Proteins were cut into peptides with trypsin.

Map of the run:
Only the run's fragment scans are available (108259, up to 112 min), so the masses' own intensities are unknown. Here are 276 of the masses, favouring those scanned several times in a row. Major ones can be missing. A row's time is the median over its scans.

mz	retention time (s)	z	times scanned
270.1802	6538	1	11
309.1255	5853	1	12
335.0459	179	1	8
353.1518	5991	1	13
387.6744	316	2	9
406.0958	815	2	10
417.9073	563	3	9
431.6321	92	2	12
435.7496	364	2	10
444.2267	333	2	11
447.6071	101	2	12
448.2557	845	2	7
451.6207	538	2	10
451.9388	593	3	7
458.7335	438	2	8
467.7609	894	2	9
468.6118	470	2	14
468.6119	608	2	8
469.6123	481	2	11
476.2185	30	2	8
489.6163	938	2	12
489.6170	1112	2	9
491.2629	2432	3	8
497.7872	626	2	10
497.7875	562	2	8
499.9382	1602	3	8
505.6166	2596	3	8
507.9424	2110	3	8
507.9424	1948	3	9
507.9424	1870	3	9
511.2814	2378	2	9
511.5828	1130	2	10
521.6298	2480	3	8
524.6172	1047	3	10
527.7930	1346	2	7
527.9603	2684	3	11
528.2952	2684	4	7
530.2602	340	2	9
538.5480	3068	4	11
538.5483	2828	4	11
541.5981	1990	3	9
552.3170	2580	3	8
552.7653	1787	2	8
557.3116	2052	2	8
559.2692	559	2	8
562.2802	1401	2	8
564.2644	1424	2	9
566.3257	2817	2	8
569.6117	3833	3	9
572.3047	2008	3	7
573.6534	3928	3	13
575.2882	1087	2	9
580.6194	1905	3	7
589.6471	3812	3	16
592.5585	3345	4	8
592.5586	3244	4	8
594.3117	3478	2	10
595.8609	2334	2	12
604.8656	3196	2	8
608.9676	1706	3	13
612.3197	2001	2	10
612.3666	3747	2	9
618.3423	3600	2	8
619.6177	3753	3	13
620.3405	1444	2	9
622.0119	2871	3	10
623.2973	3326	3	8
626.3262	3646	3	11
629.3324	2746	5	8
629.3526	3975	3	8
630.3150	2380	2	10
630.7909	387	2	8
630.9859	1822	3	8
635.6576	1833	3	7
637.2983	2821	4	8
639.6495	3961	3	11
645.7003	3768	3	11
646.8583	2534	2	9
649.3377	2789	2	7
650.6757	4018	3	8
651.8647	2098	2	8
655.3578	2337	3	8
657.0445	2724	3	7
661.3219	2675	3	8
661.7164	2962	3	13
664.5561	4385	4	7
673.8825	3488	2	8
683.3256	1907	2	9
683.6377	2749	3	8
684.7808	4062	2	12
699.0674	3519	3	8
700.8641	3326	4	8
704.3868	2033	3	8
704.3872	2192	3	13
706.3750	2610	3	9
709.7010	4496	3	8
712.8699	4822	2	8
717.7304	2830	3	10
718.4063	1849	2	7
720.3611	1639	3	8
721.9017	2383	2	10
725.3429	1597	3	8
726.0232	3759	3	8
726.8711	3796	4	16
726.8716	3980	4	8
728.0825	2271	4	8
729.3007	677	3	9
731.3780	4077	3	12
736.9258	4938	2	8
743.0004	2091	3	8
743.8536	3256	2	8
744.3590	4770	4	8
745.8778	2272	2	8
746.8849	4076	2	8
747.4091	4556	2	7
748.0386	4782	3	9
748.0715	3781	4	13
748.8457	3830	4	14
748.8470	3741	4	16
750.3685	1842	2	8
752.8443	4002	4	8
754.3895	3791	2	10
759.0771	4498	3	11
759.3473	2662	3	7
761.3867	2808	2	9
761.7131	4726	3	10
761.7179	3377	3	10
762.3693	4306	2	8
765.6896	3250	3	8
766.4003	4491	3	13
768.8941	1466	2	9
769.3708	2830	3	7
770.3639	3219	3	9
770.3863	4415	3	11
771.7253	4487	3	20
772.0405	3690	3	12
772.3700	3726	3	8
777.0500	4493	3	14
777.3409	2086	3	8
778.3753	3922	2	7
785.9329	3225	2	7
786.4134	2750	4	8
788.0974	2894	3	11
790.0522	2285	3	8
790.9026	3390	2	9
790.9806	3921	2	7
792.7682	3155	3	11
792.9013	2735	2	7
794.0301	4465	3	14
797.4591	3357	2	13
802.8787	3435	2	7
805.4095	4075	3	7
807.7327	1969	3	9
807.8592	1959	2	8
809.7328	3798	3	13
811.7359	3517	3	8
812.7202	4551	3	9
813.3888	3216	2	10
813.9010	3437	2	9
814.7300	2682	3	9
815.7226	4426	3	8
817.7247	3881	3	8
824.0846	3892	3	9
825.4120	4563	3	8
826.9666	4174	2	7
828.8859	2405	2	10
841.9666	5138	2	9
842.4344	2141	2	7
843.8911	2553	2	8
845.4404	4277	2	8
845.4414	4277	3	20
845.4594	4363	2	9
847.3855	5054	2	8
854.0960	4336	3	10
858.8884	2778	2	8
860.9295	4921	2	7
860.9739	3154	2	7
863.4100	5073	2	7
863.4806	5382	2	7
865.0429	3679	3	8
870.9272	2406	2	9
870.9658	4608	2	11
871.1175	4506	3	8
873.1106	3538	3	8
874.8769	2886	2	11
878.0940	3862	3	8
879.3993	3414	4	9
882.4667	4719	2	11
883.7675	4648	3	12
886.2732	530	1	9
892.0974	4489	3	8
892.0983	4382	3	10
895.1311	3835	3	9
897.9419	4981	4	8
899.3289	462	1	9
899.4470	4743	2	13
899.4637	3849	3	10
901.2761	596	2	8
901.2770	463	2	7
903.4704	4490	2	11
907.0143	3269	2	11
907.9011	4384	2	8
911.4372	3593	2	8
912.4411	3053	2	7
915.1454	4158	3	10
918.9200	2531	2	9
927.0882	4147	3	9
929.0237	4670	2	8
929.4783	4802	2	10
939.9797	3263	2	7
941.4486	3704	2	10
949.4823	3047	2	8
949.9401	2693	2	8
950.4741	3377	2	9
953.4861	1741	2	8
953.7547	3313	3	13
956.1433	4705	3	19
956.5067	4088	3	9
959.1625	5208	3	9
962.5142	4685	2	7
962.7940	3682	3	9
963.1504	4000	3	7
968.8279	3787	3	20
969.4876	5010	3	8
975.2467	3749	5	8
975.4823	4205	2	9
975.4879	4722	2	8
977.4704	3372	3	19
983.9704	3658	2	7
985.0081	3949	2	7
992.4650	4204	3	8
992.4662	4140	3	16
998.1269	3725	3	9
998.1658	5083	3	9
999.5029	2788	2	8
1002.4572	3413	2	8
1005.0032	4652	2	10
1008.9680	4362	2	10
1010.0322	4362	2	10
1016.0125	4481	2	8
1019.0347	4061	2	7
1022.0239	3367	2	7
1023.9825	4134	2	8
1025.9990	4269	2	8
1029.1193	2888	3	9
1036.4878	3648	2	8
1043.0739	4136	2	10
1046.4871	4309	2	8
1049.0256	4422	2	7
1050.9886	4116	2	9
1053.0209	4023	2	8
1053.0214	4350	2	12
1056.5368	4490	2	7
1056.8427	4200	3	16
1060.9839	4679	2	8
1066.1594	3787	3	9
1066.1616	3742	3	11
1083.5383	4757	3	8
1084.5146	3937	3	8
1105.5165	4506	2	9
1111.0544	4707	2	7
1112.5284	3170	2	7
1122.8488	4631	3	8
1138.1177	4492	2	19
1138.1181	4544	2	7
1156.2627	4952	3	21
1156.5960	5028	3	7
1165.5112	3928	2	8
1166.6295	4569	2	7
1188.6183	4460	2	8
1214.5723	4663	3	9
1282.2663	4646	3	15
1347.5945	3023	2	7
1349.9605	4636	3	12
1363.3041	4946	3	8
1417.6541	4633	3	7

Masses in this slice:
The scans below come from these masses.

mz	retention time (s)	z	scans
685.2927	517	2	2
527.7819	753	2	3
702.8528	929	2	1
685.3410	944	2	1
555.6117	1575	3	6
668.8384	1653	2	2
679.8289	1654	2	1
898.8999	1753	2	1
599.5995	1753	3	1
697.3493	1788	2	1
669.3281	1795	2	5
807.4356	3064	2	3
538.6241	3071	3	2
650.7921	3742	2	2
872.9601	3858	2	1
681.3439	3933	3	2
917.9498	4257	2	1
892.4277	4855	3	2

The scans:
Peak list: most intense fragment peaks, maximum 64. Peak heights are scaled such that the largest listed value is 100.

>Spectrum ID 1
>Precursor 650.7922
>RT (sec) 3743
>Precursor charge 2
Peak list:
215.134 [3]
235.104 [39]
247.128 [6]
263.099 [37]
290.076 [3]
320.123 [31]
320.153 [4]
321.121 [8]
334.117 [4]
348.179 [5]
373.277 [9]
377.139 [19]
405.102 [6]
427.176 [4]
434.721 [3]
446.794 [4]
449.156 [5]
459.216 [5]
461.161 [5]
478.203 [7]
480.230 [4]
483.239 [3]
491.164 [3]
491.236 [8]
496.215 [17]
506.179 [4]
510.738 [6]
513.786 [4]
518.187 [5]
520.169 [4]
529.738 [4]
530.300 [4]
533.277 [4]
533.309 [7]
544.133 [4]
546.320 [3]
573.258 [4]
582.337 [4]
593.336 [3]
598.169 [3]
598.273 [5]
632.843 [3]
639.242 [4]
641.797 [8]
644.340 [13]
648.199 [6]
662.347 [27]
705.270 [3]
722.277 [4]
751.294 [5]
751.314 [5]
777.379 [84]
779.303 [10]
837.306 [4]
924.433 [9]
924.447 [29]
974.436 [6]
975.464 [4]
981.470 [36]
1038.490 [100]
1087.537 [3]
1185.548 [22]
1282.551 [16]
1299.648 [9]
ID: DFGGFDEC[+57.0215]LLK
Assignment confidence: near certain, 99%
Peaks accounted for:
y(3)	373.277
y(4)	533.309
y(5)	662.347
y(6)	777.379
y(7)	924.447
y(8)	981.470
y(8)²⁺	491.236
y(9)	1038.490
y(10)	1185.548
b(2)	263.099
b(3)	320.123
b(4)	377.139
b(6)	639.242
y(5)-H2O	644.340
y(9)-H2O²⁺	510.738
a(2)	235.104
precursor-H2O²⁺	641.797
int(DEC[+57.0215]L)	518.187

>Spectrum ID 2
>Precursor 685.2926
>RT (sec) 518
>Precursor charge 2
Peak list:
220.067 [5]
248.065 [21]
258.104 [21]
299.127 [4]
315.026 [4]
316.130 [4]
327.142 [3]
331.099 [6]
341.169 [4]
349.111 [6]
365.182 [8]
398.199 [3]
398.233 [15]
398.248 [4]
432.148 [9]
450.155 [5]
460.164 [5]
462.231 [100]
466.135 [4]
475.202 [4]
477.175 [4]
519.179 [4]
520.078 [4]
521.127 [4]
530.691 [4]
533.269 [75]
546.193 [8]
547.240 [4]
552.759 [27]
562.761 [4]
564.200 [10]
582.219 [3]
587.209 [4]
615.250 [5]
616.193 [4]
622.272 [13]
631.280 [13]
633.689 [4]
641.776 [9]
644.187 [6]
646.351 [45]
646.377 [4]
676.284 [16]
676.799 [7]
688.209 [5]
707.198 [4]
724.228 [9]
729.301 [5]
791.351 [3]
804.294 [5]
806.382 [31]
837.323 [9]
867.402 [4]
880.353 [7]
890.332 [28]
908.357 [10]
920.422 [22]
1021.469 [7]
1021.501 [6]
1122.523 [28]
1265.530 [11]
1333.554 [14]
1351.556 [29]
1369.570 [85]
ID: SC[+57.0215]TTNC[+57.0215]LAPM[+15.9949]AK
Assignment confidence: near certain, 99%
Peaks accounted for:
y(3)	365.182
y(4)	462.231
y(5)	533.269
y(6)	646.351
y(7)	806.382
y(8)	920.422
y(9)	1021.469
y(10)	1122.523
y(11)²⁺	641.776
b(2)	248.065
b(3)	349.111
b(4)	450.155
b(5)	564.200
b(6)	724.228
b(7)	837.323
b(8)	908.357
y(4)-CH4SO	398.233
y(10)-H2O²⁺	552.759
y(11)-NH3	1265.530
b(3)-H2O	331.099
b(4)-H2O	432.148
b(5)-H2O	546.193
b(6)-NH3	707.198
b(8)-H2O	890.332
a(8)	880.353
precursor-H2O²⁺	676.284
precursor	1369.570
int(APM[+15.9949])	316.130

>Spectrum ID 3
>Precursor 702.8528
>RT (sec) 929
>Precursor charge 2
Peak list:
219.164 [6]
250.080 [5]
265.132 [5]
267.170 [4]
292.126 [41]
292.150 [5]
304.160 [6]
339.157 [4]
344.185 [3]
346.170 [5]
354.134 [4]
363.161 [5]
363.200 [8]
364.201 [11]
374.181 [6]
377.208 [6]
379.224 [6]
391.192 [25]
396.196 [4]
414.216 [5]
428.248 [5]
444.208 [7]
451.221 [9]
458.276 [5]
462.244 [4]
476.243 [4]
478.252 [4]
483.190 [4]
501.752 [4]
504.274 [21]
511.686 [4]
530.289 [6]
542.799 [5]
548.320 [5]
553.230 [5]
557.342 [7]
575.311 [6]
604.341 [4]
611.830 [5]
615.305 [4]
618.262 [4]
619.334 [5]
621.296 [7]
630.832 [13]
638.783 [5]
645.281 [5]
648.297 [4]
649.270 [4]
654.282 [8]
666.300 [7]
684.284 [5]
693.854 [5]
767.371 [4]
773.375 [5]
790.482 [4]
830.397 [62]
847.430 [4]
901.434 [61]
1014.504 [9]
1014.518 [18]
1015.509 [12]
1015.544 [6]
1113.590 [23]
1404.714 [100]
ID: SGFVLAGASHETTK
Assignment confidence: near certain, 99%
Peaks accounted for:
y(4)	478.252
y(5)	615.305
y(7)	773.375
y(8)	830.397
y(9)	901.434
y(9)²⁺	451.221
y(10)	1014.518
y(11)	1113.590
y(12)²⁺	630.832
b(3)	292.126
b(4)	391.192
b(5)	504.274
b(6)	575.311
a(4)	363.200
precursor-H2O²⁺	693.854
precursor	1404.714

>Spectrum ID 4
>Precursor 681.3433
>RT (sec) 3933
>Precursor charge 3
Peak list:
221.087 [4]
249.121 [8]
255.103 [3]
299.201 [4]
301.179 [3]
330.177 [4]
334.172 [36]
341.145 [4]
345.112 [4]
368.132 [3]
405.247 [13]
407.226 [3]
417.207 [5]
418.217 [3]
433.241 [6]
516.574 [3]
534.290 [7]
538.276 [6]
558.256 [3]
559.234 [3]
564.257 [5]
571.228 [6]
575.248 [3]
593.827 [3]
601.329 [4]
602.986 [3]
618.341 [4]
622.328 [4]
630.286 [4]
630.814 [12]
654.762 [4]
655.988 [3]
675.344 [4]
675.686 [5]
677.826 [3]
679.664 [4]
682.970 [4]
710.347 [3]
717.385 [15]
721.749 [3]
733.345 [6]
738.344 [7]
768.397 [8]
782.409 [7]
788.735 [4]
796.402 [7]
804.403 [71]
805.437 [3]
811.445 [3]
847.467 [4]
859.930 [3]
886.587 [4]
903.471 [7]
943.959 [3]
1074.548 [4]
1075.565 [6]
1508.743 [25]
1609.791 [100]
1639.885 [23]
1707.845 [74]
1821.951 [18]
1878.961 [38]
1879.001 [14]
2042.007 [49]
ID: YGLVTFTWGNVSGIDREK
Assignment confidence: very likely, 90%
Peaks accounted for:
y(6)	717.385
y(10)	1074.548
y(11)²⁺	630.814
y(13)	1508.743
y(14)	1609.791
y(16)	1821.951
y(17)	1878.961
b(3)	334.172
b(4)	433.241
b(5)	534.290
b(7)	782.409
y(14)-H2O²⁺	796.402
a(4)	405.247
precursor-H2O³⁺	675.344

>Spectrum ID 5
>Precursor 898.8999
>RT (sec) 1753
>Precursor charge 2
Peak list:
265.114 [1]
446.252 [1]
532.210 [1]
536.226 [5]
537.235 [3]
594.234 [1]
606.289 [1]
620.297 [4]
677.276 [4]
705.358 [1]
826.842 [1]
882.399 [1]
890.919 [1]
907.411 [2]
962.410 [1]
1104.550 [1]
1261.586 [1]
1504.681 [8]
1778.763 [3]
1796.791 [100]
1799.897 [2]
ID: YEKDPQEATDYFYK
Assignment confidence: very likely, 90%
Peaks accounted for:
y(4)	620.297
y(7)	907.411
y(10)	1261.586
y(12)	1504.681
b(4)	536.226
a(2)	265.114
precursor	1796.791

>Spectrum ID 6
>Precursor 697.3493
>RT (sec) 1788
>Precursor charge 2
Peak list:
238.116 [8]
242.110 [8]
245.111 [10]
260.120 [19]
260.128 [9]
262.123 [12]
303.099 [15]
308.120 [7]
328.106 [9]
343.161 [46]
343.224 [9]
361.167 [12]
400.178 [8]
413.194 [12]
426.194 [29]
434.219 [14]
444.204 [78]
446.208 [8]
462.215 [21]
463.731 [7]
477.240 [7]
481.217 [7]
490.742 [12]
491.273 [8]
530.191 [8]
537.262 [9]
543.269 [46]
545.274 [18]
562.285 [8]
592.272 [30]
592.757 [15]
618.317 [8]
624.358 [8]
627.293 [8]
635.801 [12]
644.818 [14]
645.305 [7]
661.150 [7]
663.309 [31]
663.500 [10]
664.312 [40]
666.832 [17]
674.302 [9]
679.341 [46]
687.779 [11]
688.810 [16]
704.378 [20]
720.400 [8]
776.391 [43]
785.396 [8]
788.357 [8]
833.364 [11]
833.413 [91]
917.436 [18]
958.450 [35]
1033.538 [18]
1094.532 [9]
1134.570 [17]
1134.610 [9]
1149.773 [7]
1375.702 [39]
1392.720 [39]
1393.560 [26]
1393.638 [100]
ID: [+57.0215]-TTTTVGLADAMQK
Assignment confidence: likely, 75%
Peaks accounted for:
y(4)	477.240
y(5)	592.272
y(6)	663.309
y(7)	776.391
y(8)	833.413
y(10)	1033.538
y(11)	1134.570
b(2)	260.128
b(3)	361.167
b(4)	462.215
b(6)	618.317
b(9)	917.436
y(6)-H2O	645.305
b(2)-H2O	242.110
b(3)-H2O	343.161
b(4)-H2O	444.204
b(5)-H2O	543.269
a(4)	434.219

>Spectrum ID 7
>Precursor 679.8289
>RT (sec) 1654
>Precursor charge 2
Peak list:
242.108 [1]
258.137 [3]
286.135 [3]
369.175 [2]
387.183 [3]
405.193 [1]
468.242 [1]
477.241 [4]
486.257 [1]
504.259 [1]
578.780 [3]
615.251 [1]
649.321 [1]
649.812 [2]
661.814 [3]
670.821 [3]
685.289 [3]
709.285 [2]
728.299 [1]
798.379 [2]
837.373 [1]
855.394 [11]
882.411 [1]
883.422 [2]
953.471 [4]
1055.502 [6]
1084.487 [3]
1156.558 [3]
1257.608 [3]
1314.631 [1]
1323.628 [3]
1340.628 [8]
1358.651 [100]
ID: TTTTVGLADAMQK with a sodium ion in place of a proton (+21.982 Da); the site is not settled
Assignment confidence: very likely, 90%
Peaks accounted for:
y(4)	477.241
y(6)	685.289
y(7)	798.379
y(8)	855.394
y(10)	1055.502
y(11)	1156.558
y(11)²⁺	578.780
y(12)	1257.608
b(4)	405.193
b(5)	504.259
b(9)	882.411
b(10)	953.471
b(11)	1084.487
y(8)-H2O	837.373
b(3)-H2O	286.135
b(4)-H2O	387.183
b(5)-H2O	486.257
precursor-H2O²⁺	670.821
precursor	1358.651

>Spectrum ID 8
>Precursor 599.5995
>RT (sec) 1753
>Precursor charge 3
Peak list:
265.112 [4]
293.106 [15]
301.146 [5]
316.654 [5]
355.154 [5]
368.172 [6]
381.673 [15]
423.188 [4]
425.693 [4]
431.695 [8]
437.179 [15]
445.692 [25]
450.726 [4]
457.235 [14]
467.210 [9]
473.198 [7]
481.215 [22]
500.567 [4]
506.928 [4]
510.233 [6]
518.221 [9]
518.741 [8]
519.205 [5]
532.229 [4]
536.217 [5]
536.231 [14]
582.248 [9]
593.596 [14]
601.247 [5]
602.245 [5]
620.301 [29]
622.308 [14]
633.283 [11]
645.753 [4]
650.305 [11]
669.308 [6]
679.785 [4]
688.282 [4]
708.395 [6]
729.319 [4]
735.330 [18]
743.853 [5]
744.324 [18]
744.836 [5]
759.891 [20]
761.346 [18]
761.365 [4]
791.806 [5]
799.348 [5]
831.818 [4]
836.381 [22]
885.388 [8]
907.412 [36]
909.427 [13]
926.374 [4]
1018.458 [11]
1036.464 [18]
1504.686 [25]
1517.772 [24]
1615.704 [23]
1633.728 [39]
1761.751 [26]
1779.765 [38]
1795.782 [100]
The same neutral mass as scan 5, at another charge and at about the same time. Recurring here: scan 5's b(4), y(4), y(7) and y(12).
ID: YEKDPQEATDYFYK
Assignment confidence: near certain, 99%
Peaks accounted for:
y(3)	457.235
y(4)	620.301
y(5)	735.330
y(5)²⁺	368.172
y(6)	836.381
y(7)	907.412
y(8)	1036.464
y(8)²⁺	518.741
y(12)	1504.686
y(13)	1633.728
b(2)	293.106
b(4)	536.231
b(5)	633.283
b(6)	761.346
b(7)²⁺	445.692
b(8)²⁺	481.215
b(12)²⁺	744.324
y(8)-H2O	1018.458
y(11)-H2O²⁺	679.785
y(12)-H2O²⁺	743.853
y(13)-H2O	1615.704
b(4)-H2O	518.221
b(4)-NH3	519.205
b(7)-NH3²⁺	437.179
a(2)	265.112
precursor-H2O³⁺	593.596

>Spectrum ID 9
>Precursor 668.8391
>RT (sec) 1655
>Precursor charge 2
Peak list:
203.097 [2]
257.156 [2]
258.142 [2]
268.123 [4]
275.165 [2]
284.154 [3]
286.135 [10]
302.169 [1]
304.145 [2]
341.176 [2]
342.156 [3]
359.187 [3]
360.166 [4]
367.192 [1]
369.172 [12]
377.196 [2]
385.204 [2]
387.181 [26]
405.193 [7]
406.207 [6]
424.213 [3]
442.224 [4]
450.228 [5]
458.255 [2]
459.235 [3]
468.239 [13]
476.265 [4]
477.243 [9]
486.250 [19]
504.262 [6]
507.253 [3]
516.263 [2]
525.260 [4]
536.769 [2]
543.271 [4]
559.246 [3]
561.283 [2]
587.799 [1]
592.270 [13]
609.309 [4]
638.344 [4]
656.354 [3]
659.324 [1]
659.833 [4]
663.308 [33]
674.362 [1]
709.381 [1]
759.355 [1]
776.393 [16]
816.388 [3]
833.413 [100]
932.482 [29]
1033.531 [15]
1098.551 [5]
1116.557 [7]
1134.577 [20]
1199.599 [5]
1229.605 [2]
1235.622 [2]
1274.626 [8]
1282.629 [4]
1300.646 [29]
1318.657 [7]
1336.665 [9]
Compared with scan 7, the neutral mass is about 21.98 Da lighter. Shared peaks include that scan's b(4), b(5) and y(4). Shifted by that mass: scan 7's y(6) to 663.308, y(7) to 776.393, y(8) to 833.413, y(10) to 1033.531, y(11) to 1134.577.
ID: TTTTVGLADAMQK
Assignment confidence: near certain, 99%
Peaks accounted for:
y(2)	275.165
y(3)	406.207
y(4)	477.243
y(5)	592.270
y(6)	663.308
y(7)	776.393
y(8)	833.413
y(9)	932.482
y(10)	1033.531
y(11)	1134.577
y(12)	1235.622
b(2)	203.097
b(3)	304.145
b(4)	405.193
b(5)	504.262
b(6)	561.283
b(7)	674.362
y(2)-NH3	258.142
y(4)-H2O	459.235
y(7)-NH3	759.355
y(8)-NH3	816.388
y(11)-H2O	1116.557
y(12)-H2O²⁺	609.309
b(3)-H2O	286.135
b(4)-H2O	387.181
b(5)-H2O	486.250
b(6)-H2O	543.271
b(7)-H2O	656.354
a(5)	476.265
precursor-H2O²⁺	659.833
precursor	1336.665
int(TTV)	302.169
int(TTVG)	359.187

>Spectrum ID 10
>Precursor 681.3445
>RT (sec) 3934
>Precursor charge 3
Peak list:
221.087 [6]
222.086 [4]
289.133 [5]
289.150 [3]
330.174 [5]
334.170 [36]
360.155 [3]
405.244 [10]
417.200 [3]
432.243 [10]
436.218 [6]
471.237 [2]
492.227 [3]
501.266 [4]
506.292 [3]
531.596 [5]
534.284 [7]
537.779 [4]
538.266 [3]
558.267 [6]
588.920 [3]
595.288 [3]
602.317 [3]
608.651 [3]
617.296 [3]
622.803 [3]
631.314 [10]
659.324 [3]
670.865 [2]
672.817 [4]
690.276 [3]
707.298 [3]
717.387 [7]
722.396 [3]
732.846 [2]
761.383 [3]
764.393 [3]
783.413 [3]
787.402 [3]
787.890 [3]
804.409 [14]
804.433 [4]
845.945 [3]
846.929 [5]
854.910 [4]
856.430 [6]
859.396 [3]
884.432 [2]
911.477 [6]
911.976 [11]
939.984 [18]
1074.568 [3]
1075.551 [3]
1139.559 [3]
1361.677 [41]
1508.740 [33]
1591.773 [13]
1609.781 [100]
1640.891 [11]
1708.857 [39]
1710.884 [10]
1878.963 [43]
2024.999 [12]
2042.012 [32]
Same precursor as scan 4 and at about the same time. Recurring here: that scan's b(3), b(5), y(6), y(13), y(14) and y(17).
ID: YGLVTFTWGNVSGIDREK
Assignment confidence: near certain, 99%
Peaks accounted for:
y(6)	717.387
y(10)²⁺	537.779
y(12)	1361.677
y(13)	1508.740
y(14)	1609.781
y(15)	1708.857
y(16)²⁺	911.477
y(17)	1878.963
y(17)²⁺	939.984
b(3)	334.170
b(5)	534.284
b(10)	1139.559
y(7)-NH3	787.402
y(14)-H2O	1591.773
b(7)-H2O	764.393
a(5)	506.292
y(16)²⁺ isotope	911.976

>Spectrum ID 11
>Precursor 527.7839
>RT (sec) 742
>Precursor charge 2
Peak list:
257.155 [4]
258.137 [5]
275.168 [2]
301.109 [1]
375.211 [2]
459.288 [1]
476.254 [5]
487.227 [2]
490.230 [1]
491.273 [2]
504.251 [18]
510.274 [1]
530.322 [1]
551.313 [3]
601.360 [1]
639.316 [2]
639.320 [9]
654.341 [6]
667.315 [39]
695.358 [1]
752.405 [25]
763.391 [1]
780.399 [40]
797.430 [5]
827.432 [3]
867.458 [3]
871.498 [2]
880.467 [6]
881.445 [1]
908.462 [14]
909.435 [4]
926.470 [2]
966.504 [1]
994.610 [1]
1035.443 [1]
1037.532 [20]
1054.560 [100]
ID: ARFEYLQK
Assignment confidence: near certain, 99%
Peaks accounted for:
y(2)	275.168
y(4)	551.313
y(6)	827.432
b(3)	375.211
b(4)	504.251
b(5)	667.315
b(6)	780.399
b(7)	908.462
y(7)-NH3	966.504
b(4)-NH3	487.227
a(5)	639.320
a(6)	752.405
a(7)	880.467
precursor	1054.560

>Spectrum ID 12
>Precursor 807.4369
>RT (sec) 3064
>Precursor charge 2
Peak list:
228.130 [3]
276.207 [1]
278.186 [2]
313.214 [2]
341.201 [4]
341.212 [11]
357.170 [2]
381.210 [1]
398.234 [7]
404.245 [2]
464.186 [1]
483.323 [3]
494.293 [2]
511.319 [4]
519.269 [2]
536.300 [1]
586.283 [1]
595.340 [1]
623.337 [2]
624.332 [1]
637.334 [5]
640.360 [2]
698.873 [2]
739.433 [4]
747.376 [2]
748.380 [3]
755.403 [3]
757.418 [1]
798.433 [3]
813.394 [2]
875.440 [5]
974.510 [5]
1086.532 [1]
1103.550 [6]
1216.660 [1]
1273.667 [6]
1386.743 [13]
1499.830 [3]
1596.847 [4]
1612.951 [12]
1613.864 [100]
ID: NLLGLEVQDLDEKK
Assignment confidence: near certain, 99%
Peaks accounted for:
y(3)	404.245
y(4)	519.269
y(6)	747.376
y(7)	875.440
y(8)	974.510
y(9)	1103.550
y(10)	1216.660
y(11)	1273.667
y(11)²⁺	637.334
y(12)	1386.743
y(13)	1499.830
b(2)	228.130
b(3)	341.212
b(4)	398.234
b(5)	511.319
b(6)	640.360
b(7)	739.433
y(9)-NH3	1086.532
b(4)-NH3	381.210
b(5)-NH3	494.293
b(6)-NH3	623.337
a(5)	483.323
precursor-H2O²⁺	798.433
precursor	1613.864

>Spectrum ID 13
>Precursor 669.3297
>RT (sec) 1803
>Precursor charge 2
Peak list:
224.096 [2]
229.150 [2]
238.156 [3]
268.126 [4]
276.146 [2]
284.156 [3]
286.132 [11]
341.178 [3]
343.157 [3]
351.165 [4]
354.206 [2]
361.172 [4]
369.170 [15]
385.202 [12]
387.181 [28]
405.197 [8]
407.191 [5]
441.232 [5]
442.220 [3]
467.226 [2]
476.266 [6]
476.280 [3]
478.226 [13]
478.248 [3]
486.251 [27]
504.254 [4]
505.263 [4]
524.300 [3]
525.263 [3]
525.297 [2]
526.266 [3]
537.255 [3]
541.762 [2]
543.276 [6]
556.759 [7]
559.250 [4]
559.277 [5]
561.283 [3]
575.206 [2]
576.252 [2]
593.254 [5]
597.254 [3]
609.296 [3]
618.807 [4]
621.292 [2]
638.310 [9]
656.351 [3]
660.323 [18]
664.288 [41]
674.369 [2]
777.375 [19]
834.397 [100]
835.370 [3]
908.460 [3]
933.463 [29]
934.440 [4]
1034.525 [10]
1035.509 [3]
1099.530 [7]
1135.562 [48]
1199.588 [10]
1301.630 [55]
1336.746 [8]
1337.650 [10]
Compared with scan 9, the neutral mass is about 0.98 Da heavier. The peaks in common include scan 9's b(4), b(5), b(6) and b(7). Moved by the same mass: scan 9's y(3) to 407.191, y(4) to 478.226, y(5) to 593.254, y(6) to 664.288, y(7) to 777.375.
ID: TTTTVGLADAMQ[+0.9840]K
Assignment confidence: near certain, 98%
Peaks accounted for:
y(3)	407.191
y(4)	478.226
y(5)	593.254
y(6)	664.288
y(7)	777.375
y(8)	834.397
y(9)	933.463
y(9)²⁺	467.226
y(10)	1034.525
y(11)	1135.562
y(12)²⁺	618.807
b(4)	405.197
b(5)	504.254
b(6)	561.283
b(7)	674.369
y(11)-H2O²⁺	559.277
b(4)-H2O	387.181
b(5)-H2O	486.251
b(6)-H2O	543.276
b(7)-H2O	656.351
a(5)	476.266
precursor-H2O²⁺	660.323
precursor	1337.650

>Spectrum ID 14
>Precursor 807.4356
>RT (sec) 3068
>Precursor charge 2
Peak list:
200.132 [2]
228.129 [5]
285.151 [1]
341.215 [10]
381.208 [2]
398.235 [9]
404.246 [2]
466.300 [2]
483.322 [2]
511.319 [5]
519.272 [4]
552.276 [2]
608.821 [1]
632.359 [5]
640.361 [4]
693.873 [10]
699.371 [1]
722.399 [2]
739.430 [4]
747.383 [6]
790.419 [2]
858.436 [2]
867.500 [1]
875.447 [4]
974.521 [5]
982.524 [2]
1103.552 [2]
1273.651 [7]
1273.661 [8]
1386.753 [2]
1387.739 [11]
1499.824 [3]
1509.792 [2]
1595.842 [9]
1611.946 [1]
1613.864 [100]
Same precursor as scan 12 and at about the same time. The peaks in common include that scan's y(4), y(6), y(7), y(8), y(9), y(11), y(12) and y(13).
ID: NLLGLEVQDLDEKK
Assignment confidence: near certain, 99%
Peaks accounted for:
y(3)	404.246
y(4)	519.272
y(5)	632.359
y(6)	747.383
y(7)	875.447
y(8)	974.521
y(9)	1103.552
y(9)²⁺	552.276
y(10)²⁺	608.821
y(11)	1273.661
y(12)	1386.753
y(12)²⁺	693.873
y(13)	1499.824
b(2)	228.129
b(3)	341.215
b(4)	398.235
b(5)	511.319
b(6)	640.361
b(7)	739.430
b(8)	867.500
b(9)	982.524
b(4)-NH3	381.208
b(7)-NH3	722.399
precursor	1613.864

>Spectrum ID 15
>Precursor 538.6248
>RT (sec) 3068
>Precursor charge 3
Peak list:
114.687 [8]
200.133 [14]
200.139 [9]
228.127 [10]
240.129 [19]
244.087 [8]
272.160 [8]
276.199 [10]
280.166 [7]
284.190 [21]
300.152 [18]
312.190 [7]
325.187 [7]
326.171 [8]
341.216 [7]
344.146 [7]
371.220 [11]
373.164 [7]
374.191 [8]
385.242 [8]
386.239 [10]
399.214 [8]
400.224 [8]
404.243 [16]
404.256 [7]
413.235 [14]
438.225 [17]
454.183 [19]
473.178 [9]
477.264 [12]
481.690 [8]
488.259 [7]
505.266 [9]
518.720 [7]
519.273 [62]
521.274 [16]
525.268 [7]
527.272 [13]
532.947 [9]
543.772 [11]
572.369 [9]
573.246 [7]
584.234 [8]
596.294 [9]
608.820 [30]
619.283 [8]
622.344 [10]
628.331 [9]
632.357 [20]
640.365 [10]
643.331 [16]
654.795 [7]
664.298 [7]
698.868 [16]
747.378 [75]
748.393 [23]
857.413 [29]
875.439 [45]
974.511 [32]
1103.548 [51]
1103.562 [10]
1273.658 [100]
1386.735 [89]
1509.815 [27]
The same neutral mass as scan 14, in a different charge state and at about the same time. Shared peaks include that scan's y(5), y(6), y(7), y(8), y(9), y(10)²⁺, y(11) and y(12).
ID: NLLGLEVQDLDEKK
Assignment confidence: near certain, 99%
Peaks accounted for:
y(3)	404.256
y(4)	519.273
y(5)	632.357
y(6)	747.378
y(6)²⁺	374.191
y(7)	875.439
y(7)²⁺	438.225
y(8)	974.511
y(9)	1103.562
y(10)²⁺	608.820
y(11)	1273.658
y(12)	1386.735
b(3)	341.216
b(6)	640.365
y(3)-H2O	386.239
y(9)-NH3²⁺	543.772
y(11)-H2O²⁺	628.331
b(6)-H2O	622.344
a(2)	200.139
precursor-NH3³⁺	532.947
int(GLE)	300.152
int(DLD)	344.146
int(LGLE)	413.235

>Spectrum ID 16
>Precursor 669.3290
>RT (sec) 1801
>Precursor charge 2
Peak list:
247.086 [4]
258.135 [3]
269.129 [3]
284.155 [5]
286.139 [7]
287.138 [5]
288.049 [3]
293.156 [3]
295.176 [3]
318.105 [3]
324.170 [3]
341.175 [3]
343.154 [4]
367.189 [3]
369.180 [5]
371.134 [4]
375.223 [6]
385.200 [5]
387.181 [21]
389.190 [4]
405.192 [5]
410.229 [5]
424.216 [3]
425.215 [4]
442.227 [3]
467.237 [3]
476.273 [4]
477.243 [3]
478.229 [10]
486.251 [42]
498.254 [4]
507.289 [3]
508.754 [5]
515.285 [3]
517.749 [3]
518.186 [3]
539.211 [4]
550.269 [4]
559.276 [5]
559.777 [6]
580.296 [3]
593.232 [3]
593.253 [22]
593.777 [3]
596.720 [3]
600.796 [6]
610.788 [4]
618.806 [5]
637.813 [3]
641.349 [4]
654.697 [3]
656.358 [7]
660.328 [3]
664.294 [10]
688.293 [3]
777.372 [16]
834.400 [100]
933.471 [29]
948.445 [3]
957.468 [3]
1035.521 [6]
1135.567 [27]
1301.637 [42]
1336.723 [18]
The same precursor as scan 13 and at about the same time. The peaks in common include scan 13's y(5), y(6), y(7), y(8), y(9), y(9)²⁺, y(11) and y(12)²⁺.
ID: TTTTVGLADAMQ[+0.9840]K
Assignment confidence: very likely, 95%
Peaks accounted for:
y(4)	478.229
y(5)	593.253
y(6)	664.294
y(7)	777.372
y(7)²⁺	389.190
y(8)	834.400
y(9)	933.471
y(9)²⁺	467.237
y(10)²⁺	517.749
y(11)	1135.567
y(12)²⁺	618.806
b(4)	405.192
y(10)-H2O²⁺	508.754
y(11)-H2O²⁺	559.276
y(11)-NH3²⁺	559.777
b(3)-H2O	286.139
b(4)-H2O	387.181
b(5)-H2O	486.251
b(7)-H2O	656.358
precursor-H2O²⁺	660.328

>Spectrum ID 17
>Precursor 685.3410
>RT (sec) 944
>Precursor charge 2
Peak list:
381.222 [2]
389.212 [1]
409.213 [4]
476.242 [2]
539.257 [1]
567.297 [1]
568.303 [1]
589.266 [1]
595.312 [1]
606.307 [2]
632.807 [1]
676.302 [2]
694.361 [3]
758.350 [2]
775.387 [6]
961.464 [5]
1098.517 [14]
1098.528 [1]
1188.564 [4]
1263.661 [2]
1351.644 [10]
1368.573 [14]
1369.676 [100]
ID: GTIHWVEASNAGK
Assignment confidence: very likely, 90%
Peaks accounted for:
y(4)	389.212
y(5)	476.242
y(8)	775.387
y(9)	961.464
y(10)	1098.528
y(11)²⁺	606.307
b(4)	409.213
b(6)	694.361
b(10)-H2O²⁺	539.257
a(4)	381.222
precursor	1369.676

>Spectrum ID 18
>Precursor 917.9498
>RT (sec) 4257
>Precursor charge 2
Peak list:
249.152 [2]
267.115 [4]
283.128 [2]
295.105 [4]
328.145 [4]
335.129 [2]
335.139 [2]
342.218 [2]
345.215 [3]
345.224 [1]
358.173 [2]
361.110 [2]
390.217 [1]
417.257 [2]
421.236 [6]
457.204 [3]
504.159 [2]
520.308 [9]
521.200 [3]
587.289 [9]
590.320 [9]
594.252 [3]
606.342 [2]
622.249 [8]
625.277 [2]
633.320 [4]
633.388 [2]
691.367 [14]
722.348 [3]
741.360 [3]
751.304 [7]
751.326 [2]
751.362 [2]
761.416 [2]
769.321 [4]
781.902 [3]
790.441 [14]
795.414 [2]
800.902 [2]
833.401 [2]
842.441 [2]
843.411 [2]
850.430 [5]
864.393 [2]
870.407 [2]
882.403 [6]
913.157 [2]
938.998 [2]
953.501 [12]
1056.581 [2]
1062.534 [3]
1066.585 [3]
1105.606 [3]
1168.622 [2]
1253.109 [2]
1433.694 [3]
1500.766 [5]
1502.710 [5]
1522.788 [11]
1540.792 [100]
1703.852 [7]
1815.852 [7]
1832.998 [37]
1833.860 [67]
ID: MYPETFLYVTSSAGIR
Assignment confidence: near certain, 99%
Peaks accounted for:
y(3)	345.224
y(6)	590.320
y(7)	691.367
y(8)	790.441
y(9)	953.501
y(10)	1066.585
y(14)	1540.792
y(15)	1703.852
b(2)	295.105
b(4)	521.200
b(5)	622.249
b(6)	769.321
b(7)	882.403
y(14)-H2O	1522.788
y(15)-H2O²⁺	843.411
b(6)-H2O	751.304
b(7)-H2O	864.393
a(2)	267.115
a(5)	594.252
int(PETFLY)	751.362

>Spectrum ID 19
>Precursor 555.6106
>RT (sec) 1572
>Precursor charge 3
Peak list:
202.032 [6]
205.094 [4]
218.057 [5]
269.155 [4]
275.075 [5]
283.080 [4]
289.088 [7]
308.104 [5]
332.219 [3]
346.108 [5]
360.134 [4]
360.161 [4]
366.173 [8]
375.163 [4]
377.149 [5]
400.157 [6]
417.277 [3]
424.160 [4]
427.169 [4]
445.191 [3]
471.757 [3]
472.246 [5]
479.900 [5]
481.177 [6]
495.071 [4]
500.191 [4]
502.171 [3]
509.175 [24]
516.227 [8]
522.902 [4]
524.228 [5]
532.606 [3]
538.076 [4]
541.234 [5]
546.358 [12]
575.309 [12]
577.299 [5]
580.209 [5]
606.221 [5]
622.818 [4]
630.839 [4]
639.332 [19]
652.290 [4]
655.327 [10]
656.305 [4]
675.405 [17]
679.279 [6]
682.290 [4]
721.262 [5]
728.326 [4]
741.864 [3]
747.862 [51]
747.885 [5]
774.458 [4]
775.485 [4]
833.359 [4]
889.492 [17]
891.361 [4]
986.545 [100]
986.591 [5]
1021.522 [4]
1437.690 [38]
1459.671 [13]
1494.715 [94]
ID: AVGC[+57.0215]GAYPDVETIGKK
Assignment confidence: near certain, 99%
Peaks accounted for:
y(5)	546.358
y(6)	675.405
y(7)	774.458
y(8)	889.492
y(9)	986.545
y(10)²⁺	575.309
y(12)²⁺	639.332
y(13)	1437.690
y(13)³⁺	479.900
y(14)	1494.715
y(14)²⁺	747.862
b(5)	445.191
b(6)	516.227
b(7)	679.279
b(9)	891.361
b(5)-H2O	427.169
int(GC[+57.0215])	218.057
int(PDVETI)	655.327

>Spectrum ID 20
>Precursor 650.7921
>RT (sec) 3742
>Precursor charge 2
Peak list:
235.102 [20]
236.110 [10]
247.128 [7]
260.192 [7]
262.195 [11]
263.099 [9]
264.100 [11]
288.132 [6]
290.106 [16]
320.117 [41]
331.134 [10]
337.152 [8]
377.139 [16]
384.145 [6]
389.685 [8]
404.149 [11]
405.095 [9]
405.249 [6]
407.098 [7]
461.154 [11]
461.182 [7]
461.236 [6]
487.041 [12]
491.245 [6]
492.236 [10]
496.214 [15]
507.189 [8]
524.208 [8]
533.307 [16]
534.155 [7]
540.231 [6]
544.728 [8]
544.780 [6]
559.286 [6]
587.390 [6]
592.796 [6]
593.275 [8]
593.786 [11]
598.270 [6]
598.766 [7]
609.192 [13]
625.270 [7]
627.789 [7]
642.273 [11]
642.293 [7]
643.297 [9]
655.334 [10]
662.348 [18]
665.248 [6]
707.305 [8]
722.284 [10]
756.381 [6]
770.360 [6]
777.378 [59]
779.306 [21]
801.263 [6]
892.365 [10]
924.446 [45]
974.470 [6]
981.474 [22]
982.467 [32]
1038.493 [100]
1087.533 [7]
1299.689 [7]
Same precursor as scan 1 and at about the same time. Recurring here: scan 1's b(4), y(4), y(5), y(6), y(7), y(8), y(8)²⁺ and y(9).
ID: DFGGFDEC[+57.0215]LLK
Assignment confidence: near certain, 99%
Peaks accounted for:
y(2)	260.192
y(4)	533.307
y(5)	662.348
y(6)	777.378
y(7)	924.446
y(8)	981.474
y(8)²⁺	491.245
y(9)	1038.493
y(10)²⁺	593.275
b(2)	263.099
b(3)	320.117
b(4)	377.139
b(5)	524.208
a(2)	235.102
a(5)	496.214
precursor-NH3²⁺	642.293

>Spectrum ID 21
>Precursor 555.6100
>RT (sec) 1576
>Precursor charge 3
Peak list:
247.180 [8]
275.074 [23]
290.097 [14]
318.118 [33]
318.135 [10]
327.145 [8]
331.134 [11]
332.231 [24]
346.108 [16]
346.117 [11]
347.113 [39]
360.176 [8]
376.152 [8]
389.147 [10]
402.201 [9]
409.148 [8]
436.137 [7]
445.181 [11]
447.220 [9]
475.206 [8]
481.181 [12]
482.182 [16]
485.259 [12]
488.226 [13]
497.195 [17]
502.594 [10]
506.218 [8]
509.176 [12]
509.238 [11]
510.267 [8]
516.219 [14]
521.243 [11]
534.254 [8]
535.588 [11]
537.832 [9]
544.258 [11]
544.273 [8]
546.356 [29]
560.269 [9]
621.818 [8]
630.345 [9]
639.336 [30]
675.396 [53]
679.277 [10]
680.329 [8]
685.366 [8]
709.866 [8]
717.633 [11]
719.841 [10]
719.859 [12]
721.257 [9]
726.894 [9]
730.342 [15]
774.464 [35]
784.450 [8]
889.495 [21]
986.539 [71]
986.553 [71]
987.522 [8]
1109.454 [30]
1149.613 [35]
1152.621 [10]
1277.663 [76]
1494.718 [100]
The same precursor as scan 19 and at about the same time. Recurring here: that scan's b(7), y(5), y(6), y(7), y(8), y(9), y(12)²⁺ and y(14).
ID: AVGC[+57.0215]GAYPDVETIGKK
Assignment confidence: near certain, 99%
Peaks accounted for:
y(3)	332.231
y(5)	546.356
y(6)	675.396
y(7)	774.464
y(8)	889.495
y(9)	986.553
y(10)	1149.613
y(12)	1277.663
y(12)²⁺	639.336
y(14)	1494.718
b(5)	445.181
b(6)	516.219
b(7)	679.277
y(9)-NH3²⁺	485.259
a(6)	488.226
int(GC[+57.0215]GA)	346.117

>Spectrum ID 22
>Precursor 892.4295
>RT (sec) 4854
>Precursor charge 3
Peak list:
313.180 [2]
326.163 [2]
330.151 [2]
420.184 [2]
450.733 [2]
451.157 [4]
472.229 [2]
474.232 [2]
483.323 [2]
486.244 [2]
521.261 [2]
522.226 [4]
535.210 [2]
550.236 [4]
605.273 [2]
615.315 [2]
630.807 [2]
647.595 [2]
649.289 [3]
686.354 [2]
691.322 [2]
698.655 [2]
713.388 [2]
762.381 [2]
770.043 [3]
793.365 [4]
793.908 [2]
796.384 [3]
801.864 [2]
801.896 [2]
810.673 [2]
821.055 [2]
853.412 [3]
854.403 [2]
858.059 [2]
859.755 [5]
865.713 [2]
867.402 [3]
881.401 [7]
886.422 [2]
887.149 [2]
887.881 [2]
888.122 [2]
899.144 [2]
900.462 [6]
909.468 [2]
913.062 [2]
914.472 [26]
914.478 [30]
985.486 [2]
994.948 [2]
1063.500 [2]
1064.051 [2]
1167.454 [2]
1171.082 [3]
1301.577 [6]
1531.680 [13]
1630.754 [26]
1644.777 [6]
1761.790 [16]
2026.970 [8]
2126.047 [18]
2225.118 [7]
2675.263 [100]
ID: FGMDVVLAHPEGYDVMPEVEEIAK
Assignment confidence: very likely, 90%
Peaks accounted for:
y(8)	914.478
y(15)²⁺	853.412
y(18)	2026.970
y(19)	2126.047
y(20)	2225.118
b(4)	451.157
b(5)	550.236
b(6)	649.289
b(7)	762.381
b(14)	1531.680
b(15)	1630.754
b(16)	1761.790
b(16)²⁺	881.401
precursor-H2O³⁺	886.422
precursor	2675.263

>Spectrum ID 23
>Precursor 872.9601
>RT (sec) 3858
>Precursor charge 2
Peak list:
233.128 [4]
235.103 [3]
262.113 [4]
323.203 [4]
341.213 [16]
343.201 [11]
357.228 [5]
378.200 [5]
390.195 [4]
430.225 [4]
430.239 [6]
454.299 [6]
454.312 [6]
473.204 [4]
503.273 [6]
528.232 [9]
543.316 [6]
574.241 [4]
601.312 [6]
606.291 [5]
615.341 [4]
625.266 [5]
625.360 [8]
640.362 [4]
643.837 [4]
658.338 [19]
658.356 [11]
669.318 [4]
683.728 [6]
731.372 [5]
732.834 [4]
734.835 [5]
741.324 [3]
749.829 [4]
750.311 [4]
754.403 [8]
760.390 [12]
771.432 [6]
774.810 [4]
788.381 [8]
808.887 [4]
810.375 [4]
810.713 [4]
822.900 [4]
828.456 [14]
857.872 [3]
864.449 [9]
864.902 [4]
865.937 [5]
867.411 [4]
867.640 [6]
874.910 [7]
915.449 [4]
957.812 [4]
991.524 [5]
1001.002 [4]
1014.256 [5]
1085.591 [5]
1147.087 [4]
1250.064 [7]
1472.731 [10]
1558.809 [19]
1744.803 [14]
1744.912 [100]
ID: LINLGNEYGLDLSRPA
Assignment confidence: near certain, 99%
Peaks accounted for:
y(3)	343.201
y(4)	430.239
y(5)	543.316
y(6)	658.356
y(7)	771.432
y(8)	828.456
y(9)	991.524
b(3)	341.213
b(4)	454.299
b(6)	625.360
b(7)	754.403
b(14)	1558.809
b(3)-H2O	323.203
precursor-NH3²⁺	864.449
precursor	1744.912

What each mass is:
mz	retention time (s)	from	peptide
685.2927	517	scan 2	SC[+57.0215]TTNC[+57.0215]LAPM[+15.9949]AK
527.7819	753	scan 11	ARFEYLQK
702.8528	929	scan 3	SGFVLAGASHETTK
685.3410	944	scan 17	GTIHWVEASNAGK
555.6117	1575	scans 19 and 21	AVGC[+57.0215]GAYPDVETIGKK
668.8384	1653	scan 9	TTTTVGLADAMQK
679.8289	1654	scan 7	TTTTVGLADAMQK with a sodium ion in place of a proton (+21.982 Da) (unlocalised)
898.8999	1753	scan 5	YEKDPQEATDYFYK
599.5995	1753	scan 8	YEKDPQEATDYFYK
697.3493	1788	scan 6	[+57.0215]-TTTTVGLADAMQK (uncertain)
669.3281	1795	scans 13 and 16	TTTTVGLADAMQ[+0.9840]K
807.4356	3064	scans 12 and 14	NLLGLEVQDLDEKK
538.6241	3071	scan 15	NLLGLEVQDLDEKK
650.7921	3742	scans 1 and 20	DFGGFDEC[+57.0215]LLK
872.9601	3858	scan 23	LINLGNEYGLDLSRPA
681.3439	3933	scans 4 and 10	YGLVTFTWGNVSGIDREK
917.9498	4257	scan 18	MYPETFLYVTSSAGIR
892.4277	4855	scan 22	FGMDVVLAHPEGYDVMPEVEEIAK